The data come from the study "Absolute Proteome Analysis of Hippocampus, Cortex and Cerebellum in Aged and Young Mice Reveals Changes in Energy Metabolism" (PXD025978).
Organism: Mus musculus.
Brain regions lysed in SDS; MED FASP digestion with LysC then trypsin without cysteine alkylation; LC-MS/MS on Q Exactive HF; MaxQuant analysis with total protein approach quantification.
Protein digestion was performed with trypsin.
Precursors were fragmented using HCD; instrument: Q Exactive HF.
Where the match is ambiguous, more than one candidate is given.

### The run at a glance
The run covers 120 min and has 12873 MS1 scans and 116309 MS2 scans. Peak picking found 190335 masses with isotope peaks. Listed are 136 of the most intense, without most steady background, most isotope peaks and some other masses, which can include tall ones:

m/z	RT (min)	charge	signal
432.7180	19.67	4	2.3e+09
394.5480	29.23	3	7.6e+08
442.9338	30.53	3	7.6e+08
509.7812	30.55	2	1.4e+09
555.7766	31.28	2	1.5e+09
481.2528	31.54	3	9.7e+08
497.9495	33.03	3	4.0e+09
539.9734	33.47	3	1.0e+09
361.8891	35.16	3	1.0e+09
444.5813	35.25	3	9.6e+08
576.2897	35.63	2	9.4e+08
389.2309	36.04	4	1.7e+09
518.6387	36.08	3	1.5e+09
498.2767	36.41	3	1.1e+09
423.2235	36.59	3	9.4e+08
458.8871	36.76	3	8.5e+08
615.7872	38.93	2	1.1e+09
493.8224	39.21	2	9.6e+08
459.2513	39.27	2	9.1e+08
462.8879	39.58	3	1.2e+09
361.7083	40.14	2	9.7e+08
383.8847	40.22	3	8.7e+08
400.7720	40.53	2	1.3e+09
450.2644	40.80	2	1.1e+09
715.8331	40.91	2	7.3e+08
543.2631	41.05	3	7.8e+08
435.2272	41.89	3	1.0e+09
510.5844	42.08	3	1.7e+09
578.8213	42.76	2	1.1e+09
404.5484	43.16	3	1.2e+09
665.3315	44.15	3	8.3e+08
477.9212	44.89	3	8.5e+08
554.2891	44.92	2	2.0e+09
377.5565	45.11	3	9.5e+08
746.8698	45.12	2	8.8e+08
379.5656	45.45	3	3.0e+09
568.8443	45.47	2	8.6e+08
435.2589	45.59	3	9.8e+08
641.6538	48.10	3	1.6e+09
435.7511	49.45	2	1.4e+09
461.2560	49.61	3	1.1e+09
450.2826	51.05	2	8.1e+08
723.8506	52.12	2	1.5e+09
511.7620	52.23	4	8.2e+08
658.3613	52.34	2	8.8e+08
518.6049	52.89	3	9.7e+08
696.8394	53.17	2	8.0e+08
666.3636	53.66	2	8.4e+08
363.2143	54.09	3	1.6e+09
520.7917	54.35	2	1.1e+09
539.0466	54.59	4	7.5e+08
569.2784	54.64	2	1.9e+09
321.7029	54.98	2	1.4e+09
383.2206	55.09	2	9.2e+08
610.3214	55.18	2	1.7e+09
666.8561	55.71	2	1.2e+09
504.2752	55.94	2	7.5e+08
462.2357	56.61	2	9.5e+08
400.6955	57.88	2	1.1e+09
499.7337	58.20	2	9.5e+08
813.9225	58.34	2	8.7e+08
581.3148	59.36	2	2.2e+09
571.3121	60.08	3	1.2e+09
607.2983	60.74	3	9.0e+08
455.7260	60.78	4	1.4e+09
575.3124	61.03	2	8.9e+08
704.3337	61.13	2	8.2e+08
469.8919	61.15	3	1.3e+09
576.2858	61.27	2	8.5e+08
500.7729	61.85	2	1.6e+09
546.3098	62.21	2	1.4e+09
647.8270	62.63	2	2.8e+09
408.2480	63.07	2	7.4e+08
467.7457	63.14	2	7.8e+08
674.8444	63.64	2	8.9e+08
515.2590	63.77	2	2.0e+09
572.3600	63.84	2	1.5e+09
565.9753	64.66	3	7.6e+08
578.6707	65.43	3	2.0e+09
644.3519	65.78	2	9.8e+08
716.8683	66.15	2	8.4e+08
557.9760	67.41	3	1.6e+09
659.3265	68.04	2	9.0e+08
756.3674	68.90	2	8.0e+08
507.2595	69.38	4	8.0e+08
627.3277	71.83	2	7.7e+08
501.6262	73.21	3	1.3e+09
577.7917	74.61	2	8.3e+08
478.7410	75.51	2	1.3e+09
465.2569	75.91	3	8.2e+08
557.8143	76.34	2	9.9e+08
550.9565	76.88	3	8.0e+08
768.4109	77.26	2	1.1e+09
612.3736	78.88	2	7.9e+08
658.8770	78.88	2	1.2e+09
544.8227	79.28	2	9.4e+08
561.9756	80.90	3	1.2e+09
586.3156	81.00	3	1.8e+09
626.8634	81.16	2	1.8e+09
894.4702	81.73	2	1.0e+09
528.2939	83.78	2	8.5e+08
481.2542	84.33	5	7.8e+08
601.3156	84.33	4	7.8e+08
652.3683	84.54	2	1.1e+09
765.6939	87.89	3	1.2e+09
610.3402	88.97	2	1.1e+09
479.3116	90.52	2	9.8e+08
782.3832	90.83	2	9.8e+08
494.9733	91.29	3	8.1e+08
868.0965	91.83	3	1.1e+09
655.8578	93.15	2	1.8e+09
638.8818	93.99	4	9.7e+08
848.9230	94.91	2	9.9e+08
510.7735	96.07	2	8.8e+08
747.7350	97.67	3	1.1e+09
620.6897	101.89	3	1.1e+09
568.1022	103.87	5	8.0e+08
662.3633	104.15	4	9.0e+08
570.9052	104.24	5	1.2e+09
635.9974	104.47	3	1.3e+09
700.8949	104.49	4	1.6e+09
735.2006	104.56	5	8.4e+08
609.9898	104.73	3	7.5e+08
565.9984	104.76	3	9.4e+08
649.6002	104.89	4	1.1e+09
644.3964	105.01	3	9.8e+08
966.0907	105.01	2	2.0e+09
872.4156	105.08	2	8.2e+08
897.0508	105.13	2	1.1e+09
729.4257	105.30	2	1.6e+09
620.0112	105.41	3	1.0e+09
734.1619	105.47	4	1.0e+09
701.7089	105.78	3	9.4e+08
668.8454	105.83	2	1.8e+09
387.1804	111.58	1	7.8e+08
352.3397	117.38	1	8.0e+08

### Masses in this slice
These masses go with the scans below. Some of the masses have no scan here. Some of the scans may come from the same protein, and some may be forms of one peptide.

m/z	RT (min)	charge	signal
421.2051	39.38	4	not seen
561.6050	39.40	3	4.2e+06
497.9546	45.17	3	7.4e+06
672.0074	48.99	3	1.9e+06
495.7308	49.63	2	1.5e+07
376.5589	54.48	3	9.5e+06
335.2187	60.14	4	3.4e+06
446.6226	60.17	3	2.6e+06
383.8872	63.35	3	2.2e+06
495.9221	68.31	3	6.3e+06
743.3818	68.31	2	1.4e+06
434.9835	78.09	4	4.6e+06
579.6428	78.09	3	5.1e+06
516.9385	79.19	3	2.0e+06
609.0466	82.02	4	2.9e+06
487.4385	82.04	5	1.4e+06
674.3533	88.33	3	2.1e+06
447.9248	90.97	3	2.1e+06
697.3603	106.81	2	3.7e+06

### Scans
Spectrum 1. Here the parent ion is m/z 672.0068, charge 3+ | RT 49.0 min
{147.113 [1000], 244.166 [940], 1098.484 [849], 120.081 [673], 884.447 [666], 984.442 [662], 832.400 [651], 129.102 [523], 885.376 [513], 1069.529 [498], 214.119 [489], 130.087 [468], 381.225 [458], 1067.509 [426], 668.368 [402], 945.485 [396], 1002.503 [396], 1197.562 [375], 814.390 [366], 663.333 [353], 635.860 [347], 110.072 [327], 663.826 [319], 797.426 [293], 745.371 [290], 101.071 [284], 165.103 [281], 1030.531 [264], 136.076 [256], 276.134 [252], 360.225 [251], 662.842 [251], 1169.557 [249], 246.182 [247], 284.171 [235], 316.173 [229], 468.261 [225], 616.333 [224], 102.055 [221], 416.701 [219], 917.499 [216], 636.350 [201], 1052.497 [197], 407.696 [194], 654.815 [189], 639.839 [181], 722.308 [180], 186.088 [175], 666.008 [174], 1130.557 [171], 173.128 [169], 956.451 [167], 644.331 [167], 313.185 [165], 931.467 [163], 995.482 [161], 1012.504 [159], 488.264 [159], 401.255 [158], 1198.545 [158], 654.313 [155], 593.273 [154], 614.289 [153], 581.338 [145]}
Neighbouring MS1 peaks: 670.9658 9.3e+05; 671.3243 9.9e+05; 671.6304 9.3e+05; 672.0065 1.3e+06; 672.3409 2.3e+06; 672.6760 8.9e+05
Ions assigned:
| m/z | ion |
|---|---|
| 101.071 | imm Q |
| 102.055 | imm E |
| 110.072 | imm H |
| 129.102 | y1-H2O |
| 130.087 | y1-NH3 |
| 147.113 | y1 |
| 186.088 | int(GQ) |
| 284.171 | y2 |
| 381.225 | y3 |
| 407.696 | b7-H2O 2+ |
| 416.701 | b7 2+ |
| 468.261 | y4 |
| 488.264 | b4 |
| 581.338 | y5 |
| 616.333 | b5 |
| 666.008 | parent-H2O 3+ |
| 668.368 | y6 |
| 745.371 | b6 |
| 797.426 | y7 |
| 814.390 | b7-H2O |
| 832.400 | b7 |
| 884.447 | y8 |
| 945.485 | b8 |
| 995.482 | y9-NH3 |
| 1002.503 | b9 |
| 1012.504 | y9 |
| 1052.497 | y10-NH3 |
| 1069.529 | y10 |
| 1130.557 | b10 |
Ranking: {"MRSIQESLGQSESLSPHK": "99%"}

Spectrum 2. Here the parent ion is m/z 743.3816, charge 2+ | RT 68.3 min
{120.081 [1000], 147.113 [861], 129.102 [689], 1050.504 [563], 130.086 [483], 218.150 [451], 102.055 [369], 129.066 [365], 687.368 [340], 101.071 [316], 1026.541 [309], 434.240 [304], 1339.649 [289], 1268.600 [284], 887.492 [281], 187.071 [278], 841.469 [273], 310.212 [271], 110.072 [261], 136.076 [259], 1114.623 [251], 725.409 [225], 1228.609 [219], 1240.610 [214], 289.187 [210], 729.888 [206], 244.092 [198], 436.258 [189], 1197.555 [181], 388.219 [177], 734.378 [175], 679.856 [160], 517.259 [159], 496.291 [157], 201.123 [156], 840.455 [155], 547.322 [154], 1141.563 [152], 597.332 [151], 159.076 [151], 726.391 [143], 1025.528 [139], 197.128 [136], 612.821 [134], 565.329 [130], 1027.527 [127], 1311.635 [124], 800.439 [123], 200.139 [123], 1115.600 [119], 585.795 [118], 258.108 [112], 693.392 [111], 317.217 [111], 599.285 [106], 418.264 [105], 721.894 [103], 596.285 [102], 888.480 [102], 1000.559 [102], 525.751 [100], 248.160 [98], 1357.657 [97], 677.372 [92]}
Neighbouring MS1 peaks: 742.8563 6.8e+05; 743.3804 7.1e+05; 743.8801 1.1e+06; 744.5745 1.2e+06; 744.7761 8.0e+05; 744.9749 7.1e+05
Ions assigned:
| m/z | ion |
|---|---|
| 102.055 | imm E |
| 120.081 | imm F |
| 129.102 | y1-H2O |
| 130.086 | y1-NH3 |
| 147.113 | y1 |
| 200.139 | y2-H2O |
| 201.123 | y2-NH3 |
| 218.150 | y2 |
| 289.187 | y3 |
| 436.258 | y4 |
| 525.751 | b9 2+ |
| 599.285 | b10 2+ |
| 612.821 | y11 2+ |
| 687.368 | b6 |
| 734.378 | parent-H2O 2+ |
| 1050.504 | b9 |
| 1197.555 | b10 |
| 1240.610 | a11 |
| 1268.600 | b11 |
| 1339.649 | b12 |
Ranking: {"FNPRATFSEFAAK": "99%"}

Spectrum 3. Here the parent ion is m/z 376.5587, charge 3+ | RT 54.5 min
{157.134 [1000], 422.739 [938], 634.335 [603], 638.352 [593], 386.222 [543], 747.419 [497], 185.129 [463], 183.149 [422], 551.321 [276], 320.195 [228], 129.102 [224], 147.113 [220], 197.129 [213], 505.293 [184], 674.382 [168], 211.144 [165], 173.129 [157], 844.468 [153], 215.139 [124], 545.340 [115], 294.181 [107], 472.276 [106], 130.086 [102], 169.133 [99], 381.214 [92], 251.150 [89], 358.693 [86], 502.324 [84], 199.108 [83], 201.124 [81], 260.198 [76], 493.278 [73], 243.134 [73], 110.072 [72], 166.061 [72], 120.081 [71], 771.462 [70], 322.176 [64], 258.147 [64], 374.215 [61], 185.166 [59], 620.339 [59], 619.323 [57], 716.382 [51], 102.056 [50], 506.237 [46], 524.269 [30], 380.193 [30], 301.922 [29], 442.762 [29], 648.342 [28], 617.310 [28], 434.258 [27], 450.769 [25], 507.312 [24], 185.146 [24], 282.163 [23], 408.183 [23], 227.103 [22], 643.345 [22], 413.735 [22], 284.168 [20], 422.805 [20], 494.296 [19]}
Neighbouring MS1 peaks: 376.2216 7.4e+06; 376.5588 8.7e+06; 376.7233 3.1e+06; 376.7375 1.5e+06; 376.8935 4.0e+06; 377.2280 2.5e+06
Ions assigned:
| m/z | ion |
|---|---|
| 102.056 | imm E |
| 129.102 | y1-H2O |
| 130.086 | y1-NH3 |
| 147.113 | y1 |
| 157.134 | a2 |
| 169.133 | int(VP-CO) |
| 183.149 | int(PL-CO) |
| 185.129 | b2 |
| 197.129 | int(VP) |
| 211.144 | int(PL) |
| 215.139 | int(LE-CO) |
| 243.134 | int(LE) |
| 282.163 | y7 3+ |
| 374.215 | y6 2+ |
| 413.735 | y7-H2O 2+ |
| 422.739 | y7 2+ |
| 434.258 | y3 |
| 472.276 | y8 2+ |
| 505.293 | y4 |
| 617.310 | y5-NH3 |
| 634.335 | y5 |
| 747.419 | y6 |
| 844.468 | y7 |
Ranking: {"AIVPLEARMK": "99%"}

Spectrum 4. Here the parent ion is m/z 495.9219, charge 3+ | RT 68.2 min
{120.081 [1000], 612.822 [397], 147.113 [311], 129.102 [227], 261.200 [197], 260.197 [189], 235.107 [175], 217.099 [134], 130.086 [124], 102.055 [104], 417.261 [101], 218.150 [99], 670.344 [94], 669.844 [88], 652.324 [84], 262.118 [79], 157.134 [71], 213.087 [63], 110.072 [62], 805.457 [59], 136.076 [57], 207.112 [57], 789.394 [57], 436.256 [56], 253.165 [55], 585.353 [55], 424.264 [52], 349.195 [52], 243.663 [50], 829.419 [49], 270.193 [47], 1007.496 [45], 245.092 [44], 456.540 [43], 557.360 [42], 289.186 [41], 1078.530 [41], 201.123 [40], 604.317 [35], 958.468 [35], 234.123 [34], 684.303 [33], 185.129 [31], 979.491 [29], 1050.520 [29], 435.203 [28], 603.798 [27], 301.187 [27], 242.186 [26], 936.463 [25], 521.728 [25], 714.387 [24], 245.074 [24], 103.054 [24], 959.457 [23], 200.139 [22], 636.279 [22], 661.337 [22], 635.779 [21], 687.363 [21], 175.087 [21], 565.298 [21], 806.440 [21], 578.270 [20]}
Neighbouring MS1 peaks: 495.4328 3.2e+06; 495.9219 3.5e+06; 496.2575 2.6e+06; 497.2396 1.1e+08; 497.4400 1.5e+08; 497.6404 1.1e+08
Same neutral mass as scan 2, at another charge and at about the same time. Shared peaks include that scan's b6, y1, y2, y3, y4 and y11 2+.
Ions assigned:
| m/z | ion |
|---|---|
| 102.055 | imm E |
| 120.081 | imm F |
| 129.102 | y1-H2O |
| 130.086 | y1-NH3 |
| 147.113 | y1 |
| 200.139 | y2-H2O |
| 201.123 | y2-NH3 |
| 207.112 | int(FS-CO) |
| 217.099 | int(FS-H2O) |
| 218.150 | y2 |
| 234.123 | a2 |
| 235.107 | int(FS) |
| 245.092 | b2-NH3 |
| 262.118 | b2 |
| 289.186 | y3 |
| 436.256 | y4 |
| 565.298 | y5 |
| 612.822 | y11 2+ |
| 652.324 | y6 |
| 661.337 | y12-NH3 2+ |
| 669.844 | y12 2+ |
| 670.344 | y12 2+ 13C |
| 687.363 | b6 |
Ranking: {"FNPRATFSEFAAK": "99%"}
Another precursor seems to contribute: LRFPAEDEFPDLSSHNNHM[+15.9949]AK, charge 5, m/z 495.03; its peaks: b2 270.193, b3 417.261, b5 585.353, b7 829.419, b8 958.468

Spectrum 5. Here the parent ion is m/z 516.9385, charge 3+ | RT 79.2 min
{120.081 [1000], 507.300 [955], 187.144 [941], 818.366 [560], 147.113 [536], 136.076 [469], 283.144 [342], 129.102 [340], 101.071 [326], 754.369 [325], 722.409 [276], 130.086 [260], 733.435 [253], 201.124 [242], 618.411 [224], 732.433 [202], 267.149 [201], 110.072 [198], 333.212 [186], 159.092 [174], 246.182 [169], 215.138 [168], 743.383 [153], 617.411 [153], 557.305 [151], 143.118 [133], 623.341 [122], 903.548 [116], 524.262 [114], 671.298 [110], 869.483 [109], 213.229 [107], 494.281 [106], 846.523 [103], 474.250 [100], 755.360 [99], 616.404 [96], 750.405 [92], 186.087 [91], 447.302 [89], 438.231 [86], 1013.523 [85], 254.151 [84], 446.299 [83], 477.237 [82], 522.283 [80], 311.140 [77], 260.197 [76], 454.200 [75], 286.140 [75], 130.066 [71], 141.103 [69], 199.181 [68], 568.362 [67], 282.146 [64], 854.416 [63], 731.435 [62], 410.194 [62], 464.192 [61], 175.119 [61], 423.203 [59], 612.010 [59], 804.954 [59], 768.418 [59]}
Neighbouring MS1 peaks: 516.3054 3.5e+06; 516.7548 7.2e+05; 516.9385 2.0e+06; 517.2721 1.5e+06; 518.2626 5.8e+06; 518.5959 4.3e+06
Ions assigned:
| m/z | ion |
|---|---|
| 101.071 | imm Q |
| 110.072 | imm H |
| 120.081 | imm F |
| 129.102 | y1-H2O |
| 130.086 | y1-NH3 |
| 147.113 | y1 |
| 159.092 | imm W |
| 246.182 | y2 |
| 267.149 | a2 |
| 423.203 | b3 |
| 557.305 | y5 |
| 743.383 | y6 |
| 854.416 | y7-NH3 |
| 1013.523 | y9 |
Ranking: {"FFQLAAQWSSHVK": "99%"}

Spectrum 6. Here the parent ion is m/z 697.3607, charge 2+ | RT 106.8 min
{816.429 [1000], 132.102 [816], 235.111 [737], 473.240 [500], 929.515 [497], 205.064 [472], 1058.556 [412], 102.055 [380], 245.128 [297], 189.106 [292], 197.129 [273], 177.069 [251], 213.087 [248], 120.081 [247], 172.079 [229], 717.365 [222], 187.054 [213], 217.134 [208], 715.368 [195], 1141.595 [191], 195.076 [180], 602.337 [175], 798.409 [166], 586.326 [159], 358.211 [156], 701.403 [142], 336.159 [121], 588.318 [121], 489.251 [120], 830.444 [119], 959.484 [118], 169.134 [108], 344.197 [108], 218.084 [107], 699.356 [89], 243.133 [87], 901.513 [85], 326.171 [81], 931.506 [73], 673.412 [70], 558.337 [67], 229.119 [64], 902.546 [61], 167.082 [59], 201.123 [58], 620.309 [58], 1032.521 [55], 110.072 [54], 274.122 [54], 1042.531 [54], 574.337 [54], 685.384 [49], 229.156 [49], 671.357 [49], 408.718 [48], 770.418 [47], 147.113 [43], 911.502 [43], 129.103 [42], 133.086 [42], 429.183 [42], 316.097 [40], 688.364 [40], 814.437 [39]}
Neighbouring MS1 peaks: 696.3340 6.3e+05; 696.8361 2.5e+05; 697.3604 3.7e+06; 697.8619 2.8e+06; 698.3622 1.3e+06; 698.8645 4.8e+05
Ions assigned:
| m/z | ion |
|---|---|
| 102.055 | imm E |
| 120.081 | imm F |
| 132.102 | y1 |
| 169.134 | a2 |
| 177.069 | int(TC-CO) |
| 187.054 | int(TC-H2O) |
| 197.129 | b2 |
| 201.123 | int(LD-CO) |
| 205.064 | int(TC) |
| 217.134 | int(PF-CO) |
| 229.119 | int(LD) |
| 235.111 | y2 |
| 243.133 | int(IE) |
| 245.128 | int(PF) |
| 336.159 | y3 |
| 344.197 | b3 |
| 358.211 | int(PFL) |
| 473.240 | int(PFLD) |
| 489.251 | int(PFPF) |
| 586.326 | int(PFLDI) |
| 588.318 | b5 |
| 602.337 | int(PFPFL) |
| 673.412 | a6 |
| 701.403 | b6 |
| 715.368 | int(PFLDIE) |
| 717.365 | int(PFPFLD) |
| 816.429 | b7 |
| 901.513 | a8 |
| 911.502 | b8-H2O |
| 929.515 | b8 |
| 1058.556 | b9 |
| 1141.595 | b10-H2O |
Ranking: {"VPFPFLDIETCI": "99%"}

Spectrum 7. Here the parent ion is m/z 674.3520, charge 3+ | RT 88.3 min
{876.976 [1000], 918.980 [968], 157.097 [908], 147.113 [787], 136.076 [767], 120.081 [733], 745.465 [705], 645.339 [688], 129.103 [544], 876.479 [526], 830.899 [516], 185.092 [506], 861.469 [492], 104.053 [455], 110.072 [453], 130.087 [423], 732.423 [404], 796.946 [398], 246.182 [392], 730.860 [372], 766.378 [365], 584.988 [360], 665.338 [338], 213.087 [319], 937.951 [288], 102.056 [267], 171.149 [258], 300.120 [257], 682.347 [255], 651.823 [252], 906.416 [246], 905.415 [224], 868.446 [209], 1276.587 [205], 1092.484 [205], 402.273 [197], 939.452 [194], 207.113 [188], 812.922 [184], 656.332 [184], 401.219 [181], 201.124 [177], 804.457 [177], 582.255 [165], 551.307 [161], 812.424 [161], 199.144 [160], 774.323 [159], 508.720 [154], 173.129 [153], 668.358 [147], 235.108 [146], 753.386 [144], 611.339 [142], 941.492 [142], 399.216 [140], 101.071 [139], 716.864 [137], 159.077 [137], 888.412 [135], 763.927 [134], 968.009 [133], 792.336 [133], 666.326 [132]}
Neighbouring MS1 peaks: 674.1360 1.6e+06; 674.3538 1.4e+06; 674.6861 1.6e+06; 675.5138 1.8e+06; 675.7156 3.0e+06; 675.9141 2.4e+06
Ions assigned:
| m/z | ion |
|---|---|
| 101.071 | imm Q |
| 102.056 | imm E |
| 120.081 | imm F |
| 129.103 | y1-H2O |
| 130.087 | y1-NH3 |
| 147.113 | y1 |
| 157.097 | a2 |
| 171.149 | int(VV-CO) |
| 173.129 | y3 2+ |
| 185.092 | b2 |
| 199.144 | int(VV) |
| 213.087 | int(PD) |
| 246.182 | y2 |
| 300.120 | b3 |
| 401.219 | int(PFVG) |
| 402.273 | y4 |
| 508.720 | b9 2+ |
| 582.255 | b10 2+ |
| 645.339 | y17 3+ |
| 668.358 | parent-H2O 3+ |
| 732.423 | y13 2+ |
| 745.465 | y7 |
| 796.946 | y14 2+ |
| 861.469 | y15 2+ |
| 918.980 | y16 2+ |
| 1276.587 | b11 |
Ranking: {"SPDEESSQRFIPFVGVVK": "99%"}

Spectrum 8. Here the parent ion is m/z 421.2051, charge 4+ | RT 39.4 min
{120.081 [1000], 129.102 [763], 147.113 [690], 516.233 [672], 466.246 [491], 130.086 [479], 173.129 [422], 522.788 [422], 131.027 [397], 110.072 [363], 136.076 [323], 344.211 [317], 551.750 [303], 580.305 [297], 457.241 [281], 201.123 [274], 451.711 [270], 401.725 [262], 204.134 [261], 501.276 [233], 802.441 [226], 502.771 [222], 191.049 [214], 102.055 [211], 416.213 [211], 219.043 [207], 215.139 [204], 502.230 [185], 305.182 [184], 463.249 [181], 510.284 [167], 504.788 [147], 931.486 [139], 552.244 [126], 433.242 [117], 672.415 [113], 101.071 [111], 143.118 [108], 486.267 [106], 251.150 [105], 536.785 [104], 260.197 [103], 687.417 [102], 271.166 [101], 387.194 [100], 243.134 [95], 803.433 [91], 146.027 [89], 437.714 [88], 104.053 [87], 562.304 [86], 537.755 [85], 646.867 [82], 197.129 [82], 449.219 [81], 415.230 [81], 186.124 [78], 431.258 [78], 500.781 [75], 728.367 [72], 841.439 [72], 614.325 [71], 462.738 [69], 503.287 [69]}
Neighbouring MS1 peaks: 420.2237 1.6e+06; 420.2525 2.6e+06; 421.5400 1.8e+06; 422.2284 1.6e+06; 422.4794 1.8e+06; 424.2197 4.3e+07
Ions assigned:
| m/z | ion |
|---|---|
| 101.071 | imm Q |
| 102.055 | imm E |
| 120.081 | imm F |
| 129.102 | y1-H2O |
| 130.086 | y1-NH3 |
| 147.113 | y1 |
| 271.166 | b4 2+ |
| 305.182 | y3 |
| 387.194 | b6 2+ |
| 415.230 | y4-H2O |
| 416.213 | y4-NH3 |
| 433.242 | y4 |
| 451.711 | b7 2+ |
| 516.233 | b8 2+ |
| 551.750 | b9 2+ |
| 562.304 | y5-H2O |
| 580.305 | y5 |
Ranking: {"RRLDECEEAFQGTK": "98%"}

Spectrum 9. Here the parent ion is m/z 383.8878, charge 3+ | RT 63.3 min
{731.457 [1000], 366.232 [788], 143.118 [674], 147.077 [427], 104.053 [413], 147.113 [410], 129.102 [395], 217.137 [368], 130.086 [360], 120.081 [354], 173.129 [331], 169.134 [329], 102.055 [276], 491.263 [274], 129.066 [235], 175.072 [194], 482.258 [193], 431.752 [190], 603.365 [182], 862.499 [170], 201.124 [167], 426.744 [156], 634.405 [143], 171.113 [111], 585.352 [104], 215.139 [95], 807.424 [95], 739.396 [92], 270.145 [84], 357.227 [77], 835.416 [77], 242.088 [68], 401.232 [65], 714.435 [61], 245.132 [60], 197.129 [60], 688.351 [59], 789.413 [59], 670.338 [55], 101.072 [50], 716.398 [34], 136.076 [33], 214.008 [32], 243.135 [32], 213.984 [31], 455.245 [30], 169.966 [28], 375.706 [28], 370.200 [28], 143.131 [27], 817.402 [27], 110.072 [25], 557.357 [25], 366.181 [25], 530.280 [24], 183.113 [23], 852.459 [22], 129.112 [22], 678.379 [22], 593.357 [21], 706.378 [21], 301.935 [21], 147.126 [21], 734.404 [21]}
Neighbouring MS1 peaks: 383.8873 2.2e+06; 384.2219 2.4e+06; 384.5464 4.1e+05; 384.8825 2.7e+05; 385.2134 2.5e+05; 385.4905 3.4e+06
Ions assigned:
| m/z | ion |
|---|---|
| 104.053 | imm M |
| 120.081 | imm F |
| 129.102 | y1-H2O |
| 129.112 | imm R |
| 130.086 | y1-NH3 |
| 147.077 | a2 |
| 147.113 | y1 |
| 173.129 | int(SI-CO) |
| 175.072 | b2 |
| 183.113 | int(SI-H2O) |
| 201.124 | int(SI) |
| 217.137 | int(IM-CO) |
| 245.132 | int(IM) |
| 270.145 | b3-H2O |
| 366.232 | y6 2+ |
| 401.232 | int(PFR) |
| 431.752 | y7 2+ |
| 585.352 | int(PFRAL) |
| 634.405 | y5 |
| 714.435 | y6-NH3 |
| 731.457 | y6 |
| 862.499 | y7 |
Ranking: {"SSIMPFRALK": "99%"}

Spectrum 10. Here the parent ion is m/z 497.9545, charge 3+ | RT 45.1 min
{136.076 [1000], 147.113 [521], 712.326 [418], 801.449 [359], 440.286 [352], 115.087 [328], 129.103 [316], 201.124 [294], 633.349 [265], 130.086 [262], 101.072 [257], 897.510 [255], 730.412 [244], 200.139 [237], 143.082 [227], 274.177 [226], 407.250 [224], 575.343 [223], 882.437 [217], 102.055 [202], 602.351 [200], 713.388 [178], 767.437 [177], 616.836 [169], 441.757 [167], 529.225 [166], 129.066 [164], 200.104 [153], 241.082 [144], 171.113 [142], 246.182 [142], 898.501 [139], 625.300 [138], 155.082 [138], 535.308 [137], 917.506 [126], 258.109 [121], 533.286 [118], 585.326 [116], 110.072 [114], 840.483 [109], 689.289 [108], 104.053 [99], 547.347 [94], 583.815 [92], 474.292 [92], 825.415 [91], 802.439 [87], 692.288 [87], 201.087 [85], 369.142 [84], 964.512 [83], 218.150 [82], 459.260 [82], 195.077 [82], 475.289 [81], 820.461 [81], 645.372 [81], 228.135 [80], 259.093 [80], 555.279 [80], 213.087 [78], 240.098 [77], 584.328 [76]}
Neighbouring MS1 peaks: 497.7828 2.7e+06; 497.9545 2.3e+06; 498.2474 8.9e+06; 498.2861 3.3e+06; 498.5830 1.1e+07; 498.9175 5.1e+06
Ions assigned:
| m/z | ion |
|---|---|
| 101.072 | imm Q |
| 104.053 | imm M |
| 110.072 | imm H |
| 129.103 | y1-H2O |
| 130.086 | y1-NH3 |
| 147.113 | y1 |
| 407.250 | b3 |
| 459.260 | y8 2+ |
| 475.289 | y4 |
| 547.347 | a5 |
| 575.343 | b5 |
| 820.461 | y7 |
| 917.506 | y8 |
Ranking: {"LRHPAPTMLSIQK": "90%"}
Another precursor seems to contribute: AAGAEEYAQQEVVK, charge 3, m/z 498.25; its peaks: b2 143.082, b3 200.104, y2 246.182, y4 474.292, b6 529.225, y5 602.351, b7 692.288, y6 730.412, y7 801.449, y8 964.512

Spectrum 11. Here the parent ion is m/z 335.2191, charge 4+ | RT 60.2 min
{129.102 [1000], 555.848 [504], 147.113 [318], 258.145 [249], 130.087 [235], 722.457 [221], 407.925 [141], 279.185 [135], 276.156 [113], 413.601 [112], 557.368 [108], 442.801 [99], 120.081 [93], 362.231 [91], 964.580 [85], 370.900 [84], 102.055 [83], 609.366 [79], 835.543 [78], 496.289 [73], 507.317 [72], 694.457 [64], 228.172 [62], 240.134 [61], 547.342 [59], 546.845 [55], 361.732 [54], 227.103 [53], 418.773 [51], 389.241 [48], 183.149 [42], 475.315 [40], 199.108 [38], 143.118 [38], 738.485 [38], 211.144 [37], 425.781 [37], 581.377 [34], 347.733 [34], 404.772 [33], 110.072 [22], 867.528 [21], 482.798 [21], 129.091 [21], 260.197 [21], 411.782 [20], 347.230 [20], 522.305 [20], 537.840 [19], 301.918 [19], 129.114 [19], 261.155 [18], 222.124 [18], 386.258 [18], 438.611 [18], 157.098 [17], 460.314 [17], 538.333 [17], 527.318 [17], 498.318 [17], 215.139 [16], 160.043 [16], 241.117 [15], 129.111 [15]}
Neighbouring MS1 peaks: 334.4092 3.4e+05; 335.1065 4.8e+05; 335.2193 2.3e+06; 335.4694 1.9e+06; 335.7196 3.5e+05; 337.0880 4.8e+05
Ions assigned:
| m/z | ion |
|---|---|
| 102.055 | imm E |
| 129.102 | y1-H2O |
| 129.114 | imm R |
| 130.087 | y1-NH3 |
| 147.113 | y1 |
| 199.108 | int(PE-CO) |
| 211.144 | b2-NH3 |
| 227.103 | int(PE) |
| 228.172 | b2 |
| 258.145 | y2-H2O |
| 276.156 | y2 |
| 362.231 | b6 2+ |
| 370.900 | y9 3+ |
| 386.258 | y6 2+ |
| 389.241 | y3 |
| 413.601 | y10 3+ |
| 418.773 | b7 2+ |
| 442.801 | y7 2+ |
| 475.315 | b8 2+ |
| 496.289 | int(PEIR) |
| 498.318 | y8-H2O 2+ |
| 507.317 | y8 2+ |
| 546.845 | y9-H2O 2+ |
| 547.342 | y9-NH3 2+ |
| 555.848 | y9 2+ |
| 722.457 | int(PEIRLL) |
Ranking: {"VKPEIRLLIEK": "99%"}

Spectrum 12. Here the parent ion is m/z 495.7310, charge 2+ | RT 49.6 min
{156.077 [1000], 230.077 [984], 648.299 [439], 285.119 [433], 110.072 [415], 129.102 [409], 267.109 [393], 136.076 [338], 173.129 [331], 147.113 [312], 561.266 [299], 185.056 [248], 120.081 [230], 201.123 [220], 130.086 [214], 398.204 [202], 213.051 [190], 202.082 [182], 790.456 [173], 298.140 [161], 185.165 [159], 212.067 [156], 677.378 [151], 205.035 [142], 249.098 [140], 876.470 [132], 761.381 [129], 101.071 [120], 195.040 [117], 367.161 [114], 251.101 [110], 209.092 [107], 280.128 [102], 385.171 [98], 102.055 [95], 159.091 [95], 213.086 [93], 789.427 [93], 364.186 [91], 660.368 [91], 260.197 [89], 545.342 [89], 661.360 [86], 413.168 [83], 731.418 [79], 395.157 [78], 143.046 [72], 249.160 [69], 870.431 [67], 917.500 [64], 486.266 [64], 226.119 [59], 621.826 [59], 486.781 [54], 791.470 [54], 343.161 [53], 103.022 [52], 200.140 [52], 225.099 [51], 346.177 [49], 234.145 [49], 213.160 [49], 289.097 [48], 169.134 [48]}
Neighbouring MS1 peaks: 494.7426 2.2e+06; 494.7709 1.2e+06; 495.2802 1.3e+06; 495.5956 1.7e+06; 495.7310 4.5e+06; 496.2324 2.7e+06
Ions assigned:
| m/z | ion |
|---|---|
| 102.055 | imm E |
| 110.072 | imm H |
| 136.076 | imm Y |
| 156.077 | y1 |
| 173.129 | int(LS-CO) |
| 201.123 | int(LS) |
| 202.082 | a2 |
| 212.067 | b2-H2O |
| 213.051 | b2-NH3 |
| 230.077 | b2 |
| 251.101 | int(SY) |
| 267.109 | y2-H2O |
| 285.119 | y2 |
| 343.161 | b3 |
| 346.177 | int(LSY-H2O) |
| 364.186 | int(LSY) |
| 398.204 | y3 |
| 413.168 | b4-NH3 |
| 561.266 | y4 |
| 648.299 | y5 |
| 761.381 | y6 |
Ranking: {"DNLSYIEH": "99%"}

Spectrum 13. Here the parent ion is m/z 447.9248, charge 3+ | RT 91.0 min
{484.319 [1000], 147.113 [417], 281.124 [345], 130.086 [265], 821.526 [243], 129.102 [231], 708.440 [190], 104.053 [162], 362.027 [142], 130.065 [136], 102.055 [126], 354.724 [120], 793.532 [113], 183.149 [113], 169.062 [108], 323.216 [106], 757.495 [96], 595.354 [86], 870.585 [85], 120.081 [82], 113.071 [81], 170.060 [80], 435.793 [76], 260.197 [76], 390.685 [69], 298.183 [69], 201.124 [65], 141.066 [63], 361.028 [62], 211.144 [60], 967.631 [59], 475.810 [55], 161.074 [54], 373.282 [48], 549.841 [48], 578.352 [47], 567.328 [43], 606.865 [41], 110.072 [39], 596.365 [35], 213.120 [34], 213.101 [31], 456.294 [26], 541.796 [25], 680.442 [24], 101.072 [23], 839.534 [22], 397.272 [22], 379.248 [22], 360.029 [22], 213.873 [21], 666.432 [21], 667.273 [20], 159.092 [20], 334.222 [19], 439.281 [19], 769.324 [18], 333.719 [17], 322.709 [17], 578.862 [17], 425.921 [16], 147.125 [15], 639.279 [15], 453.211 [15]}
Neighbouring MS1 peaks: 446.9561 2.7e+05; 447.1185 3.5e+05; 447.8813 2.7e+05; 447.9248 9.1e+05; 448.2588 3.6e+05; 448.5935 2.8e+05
Ions assigned:
| m/z | ion |
|---|---|
| 102.055 | a1 |
| 104.053 | imm M |
| 129.102 | y1-H2O |
| 130.086 | y1-NH3 |
| 147.113 | y1 |
| 169.062 | b2-H2O |
| 183.149 | int(PL-CO) |
| 211.144 | int(PL) |
| 260.197 | y2 |
| 322.709 | y5 2+ |
| 373.282 | y3 |
| 379.248 | y6 2+ |
| 435.793 | y7 2+ |
| 475.810 | y8-NH3 2+ |
| 484.319 | y8 2+ |
| 549.841 | y9 2+ |
| 578.352 | y10 2+ |
| 595.354 | int(PLLRD) |
| 606.865 | y11 2+ |
| 708.440 | int(PLLRDL) |
| 757.495 | y6 |
| 870.585 | y7 |
| 967.631 | y8 |
Ranking: {"EGGMPLLRDLIK": "99%"}

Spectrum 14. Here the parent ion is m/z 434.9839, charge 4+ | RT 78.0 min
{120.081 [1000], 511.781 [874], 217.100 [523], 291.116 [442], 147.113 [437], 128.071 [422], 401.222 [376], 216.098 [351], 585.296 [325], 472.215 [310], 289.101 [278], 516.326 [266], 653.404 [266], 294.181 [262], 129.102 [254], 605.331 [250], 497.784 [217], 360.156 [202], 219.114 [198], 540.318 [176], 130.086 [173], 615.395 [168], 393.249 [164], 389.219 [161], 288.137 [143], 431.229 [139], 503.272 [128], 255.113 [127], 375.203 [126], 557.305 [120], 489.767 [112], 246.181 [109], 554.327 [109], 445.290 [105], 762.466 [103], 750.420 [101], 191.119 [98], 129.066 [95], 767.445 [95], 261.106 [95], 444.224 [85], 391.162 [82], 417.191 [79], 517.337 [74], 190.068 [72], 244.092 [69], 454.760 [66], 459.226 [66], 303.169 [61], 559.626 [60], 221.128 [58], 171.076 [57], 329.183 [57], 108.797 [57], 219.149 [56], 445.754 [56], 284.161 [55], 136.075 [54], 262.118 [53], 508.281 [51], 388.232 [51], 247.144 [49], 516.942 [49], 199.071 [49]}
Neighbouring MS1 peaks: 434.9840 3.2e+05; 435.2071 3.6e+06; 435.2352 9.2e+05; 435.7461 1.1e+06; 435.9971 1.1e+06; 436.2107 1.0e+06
Ions assigned:
| m/z | ion |
|---|---|
| 120.081 | imm F |
| 129.102 | y1-H2O |
| 130.086 | y1-NH3 |
| 147.113 | y1 |
| 255.113 | b2-NH3 |
| 375.203 | int(LFN) |
| 389.219 | int(FVAA) |
| 391.162 | int(FNE) |
| 444.224 | a4 |
| 445.290 | y4 |
| 472.215 | b4 |
| 503.272 | y9 2+ |
| 516.326 | y5 |
| 557.305 | a5 |
| 585.296 | b5 |
| 615.395 | y6 |
| 762.466 | y7 |
Ranking: {"DREALFNEFVAAARK": "99%"}

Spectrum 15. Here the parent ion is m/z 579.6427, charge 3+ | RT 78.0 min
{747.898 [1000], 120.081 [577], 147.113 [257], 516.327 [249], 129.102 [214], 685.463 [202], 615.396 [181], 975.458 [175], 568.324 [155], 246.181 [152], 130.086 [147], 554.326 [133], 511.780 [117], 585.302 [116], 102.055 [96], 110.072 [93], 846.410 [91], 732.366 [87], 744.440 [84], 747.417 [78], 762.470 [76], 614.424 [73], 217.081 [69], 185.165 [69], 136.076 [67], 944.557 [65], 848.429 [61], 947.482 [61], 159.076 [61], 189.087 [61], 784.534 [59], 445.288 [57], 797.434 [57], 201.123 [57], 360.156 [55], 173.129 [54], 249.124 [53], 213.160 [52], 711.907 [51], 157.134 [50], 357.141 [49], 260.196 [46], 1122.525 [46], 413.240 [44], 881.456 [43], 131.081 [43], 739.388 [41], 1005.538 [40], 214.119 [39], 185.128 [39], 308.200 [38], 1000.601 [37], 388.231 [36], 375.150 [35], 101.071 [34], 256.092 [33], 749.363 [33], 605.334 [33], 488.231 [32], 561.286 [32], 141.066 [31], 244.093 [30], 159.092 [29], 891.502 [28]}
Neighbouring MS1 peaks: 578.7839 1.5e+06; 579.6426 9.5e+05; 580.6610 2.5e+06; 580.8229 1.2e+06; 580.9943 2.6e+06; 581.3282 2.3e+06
The same neutral mass as scan 14, in a different charge state and at about the same time. Recurring here: that scan's b5, y1, y4, y5, y6 and y7.
Ions assigned:
| m/z | ion |
|---|---|
| 102.055 | imm E |
| 120.081 | imm F |
| 129.102 | y1-H2O |
| 130.086 | y1-NH3 |
| 147.113 | y1 |
| 214.119 | int(AAA) |
| 308.200 | y6 2+ |
| 445.288 | y4 |
| 488.231 | b8 2+ |
| 516.327 | y5 |
| 585.302 | b5 |
| 615.396 | y6 |
| 732.366 | b6 |
| 762.470 | y7 |
| 846.410 | b7 |
| 891.502 | y8 |
| 975.458 | b8 |
| 1005.538 | y9 |
| 1122.525 | b9 |
Ranking: {"DREALFNEFVAAARK": "99%"}
Another precursor seems to contribute: GTDTVAGIALIK, charge 2, m/z 579.84; its peaks: b2 159.076, y2 260.196, b4 375.150, y6 614.424, y7 685.463, y8 784.534, y10 1000.601

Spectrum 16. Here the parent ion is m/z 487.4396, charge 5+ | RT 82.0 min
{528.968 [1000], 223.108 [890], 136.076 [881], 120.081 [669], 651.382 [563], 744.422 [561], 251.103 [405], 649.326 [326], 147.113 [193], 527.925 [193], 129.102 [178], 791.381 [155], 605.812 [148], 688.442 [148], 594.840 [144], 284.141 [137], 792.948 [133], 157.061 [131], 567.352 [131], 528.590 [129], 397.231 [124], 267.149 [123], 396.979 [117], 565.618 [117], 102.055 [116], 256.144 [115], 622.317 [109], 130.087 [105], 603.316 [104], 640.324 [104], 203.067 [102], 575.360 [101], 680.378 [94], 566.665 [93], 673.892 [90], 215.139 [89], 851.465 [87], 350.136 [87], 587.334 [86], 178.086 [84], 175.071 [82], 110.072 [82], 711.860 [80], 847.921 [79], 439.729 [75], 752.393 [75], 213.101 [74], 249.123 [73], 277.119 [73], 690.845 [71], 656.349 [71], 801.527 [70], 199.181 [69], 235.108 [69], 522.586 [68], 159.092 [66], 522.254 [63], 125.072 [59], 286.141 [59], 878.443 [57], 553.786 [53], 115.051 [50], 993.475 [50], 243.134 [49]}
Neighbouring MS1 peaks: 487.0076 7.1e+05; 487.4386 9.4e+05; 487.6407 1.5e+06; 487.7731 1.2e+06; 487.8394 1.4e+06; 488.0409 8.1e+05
Ions assigned:
| m/z | ion |
|---|---|
| 102.055 | imm E |
| 110.072 | imm H |
| 120.081 | imm F |
| 129.102 | y1-H2O |
| 130.087 | y1-NH3 |
| 147.113 | y1 |
| 159.092 | imm W |
| 175.071 | a2 |
| 203.067 | b2 |
| 350.136 | b3 |
| 439.729 | y7 2+ |
| 527.925 | y13 3+ |
| 553.786 | y9 2+ |
| 565.618 | y14 3+ |
| 603.316 | y15 3+ |
| 622.317 | y10 2+ |
| 690.845 | y11 2+ |
| 791.381 | y13 2+ |
| 847.921 | y14 2+ |
| 878.443 | y7 |
| 993.475 | y8 |
Ranking: {"SDFFELLSNHHLDSQSRWSK": "99%"}

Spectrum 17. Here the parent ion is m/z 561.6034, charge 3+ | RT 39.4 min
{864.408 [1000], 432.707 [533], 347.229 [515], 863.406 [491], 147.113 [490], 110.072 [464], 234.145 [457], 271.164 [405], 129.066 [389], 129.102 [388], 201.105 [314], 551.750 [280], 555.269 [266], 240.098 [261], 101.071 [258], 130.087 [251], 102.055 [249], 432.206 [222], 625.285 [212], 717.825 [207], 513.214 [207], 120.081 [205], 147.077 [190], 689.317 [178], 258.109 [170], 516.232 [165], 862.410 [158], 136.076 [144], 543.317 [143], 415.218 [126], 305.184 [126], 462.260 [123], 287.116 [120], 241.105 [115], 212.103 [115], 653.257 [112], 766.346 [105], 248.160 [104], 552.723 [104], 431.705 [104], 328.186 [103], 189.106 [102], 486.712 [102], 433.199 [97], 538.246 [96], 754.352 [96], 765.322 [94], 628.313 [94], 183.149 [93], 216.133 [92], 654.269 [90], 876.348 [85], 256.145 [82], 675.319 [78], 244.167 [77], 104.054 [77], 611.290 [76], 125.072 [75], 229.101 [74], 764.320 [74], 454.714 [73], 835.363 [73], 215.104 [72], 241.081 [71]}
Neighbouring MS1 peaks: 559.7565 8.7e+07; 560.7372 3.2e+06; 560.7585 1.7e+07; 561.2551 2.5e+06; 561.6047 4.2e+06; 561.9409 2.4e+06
Ions assigned:
| m/z | ion |
|---|---|
| 101.071 | imm Q |
| 102.055 | imm E |
| 120.081 | imm F |
| 129.102 | y1-H2O |
| 130.087 | y1-NH3 |
| 147.113 | y1 |
| 248.160 | y2 |
| 271.164 | b4 2+ |
| 305.184 | y3 |
| 516.232 | b8 2+ |
| 551.750 | b9 2+ |
| 555.269 | parent-H2O 3+ |
| 625.285 | b10 2+ |
| 689.317 | b11 2+ |
| 717.825 | b12 2+ |
| 754.352 | y13-H2O 2+ |
Ranking: {"RRLDECEEAFQGTK via the M+1 peak": "99%"}

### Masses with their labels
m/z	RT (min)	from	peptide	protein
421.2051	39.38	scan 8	RRLDECEEAFQGTK	Psme3
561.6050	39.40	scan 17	RRLDECEEAFQGTK via the M+1 peak	Psme3
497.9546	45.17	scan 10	LRHPAPTMLSIQK	Tcerg1
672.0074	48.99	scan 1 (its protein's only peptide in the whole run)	MRSIQESLGQSESLSPHK	Chchd1 (rests on one peptide)
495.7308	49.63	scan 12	DNLSYIEH	Pea15
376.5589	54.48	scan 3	AIVPLEARMK	Tcerg1
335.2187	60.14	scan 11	VKPEIRLLIEK	Psme3
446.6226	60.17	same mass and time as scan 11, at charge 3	VKPEIRLLIEK	Psme3
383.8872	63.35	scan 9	SSIMPFRALK	Zer1
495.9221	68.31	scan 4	FNPRATFSEFAAK	Tcerg1
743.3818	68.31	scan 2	FNPRATFSEFAAK	Tcerg1
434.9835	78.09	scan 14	DREALFNEFVAAARK	Tcerg1
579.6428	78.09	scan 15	DREALFNEFVAAARK	Tcerg1
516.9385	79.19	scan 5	FFQLAAQWSSHVK	Pacs2
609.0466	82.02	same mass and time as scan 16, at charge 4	SDFFELLSNHHLDSQSRWSK	Tcerg1
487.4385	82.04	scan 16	SDFFELLSNHHLDSQSRWSK	Tcerg1
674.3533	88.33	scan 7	SPDEESSQRFIPFVGVVK	Pacs2
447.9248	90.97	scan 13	EGGMPLLRDLIK	Zer1
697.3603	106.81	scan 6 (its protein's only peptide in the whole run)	VPFPFLDIETCI	Slc1a2 (rests on one peptide)

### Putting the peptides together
- Scans 2, 3, 4, 10, 14, 15 and 16: 5 peptides of Transcription elongation regulator 1 (Tcerg1, Q8CGF7). These scans cover residues 589-601, 657-666, 743-755, 770-784 and 799-818 of its 1100 residues.
- Scans 5 and 7: 2 peptides of Phosphofurin acidic cluster sorting protein 2 (Pacs2, Q3V3Q7). These scans cover residues 634-651 and 836-848 of its 862 residues.
- Scans 8, 11 and 17: 2 peptides of Proteasome activator complex subunit 3 (Psme3, P61290). These scans cover residues 87-100 and 122-132 of its 254 residues.
- Scans 9 and 13: 2 peptides of Protein zer-1 homolog (Zer1, Q80ZJ6). These scans cover residues 327-336 and 737-748 of its 779 residues.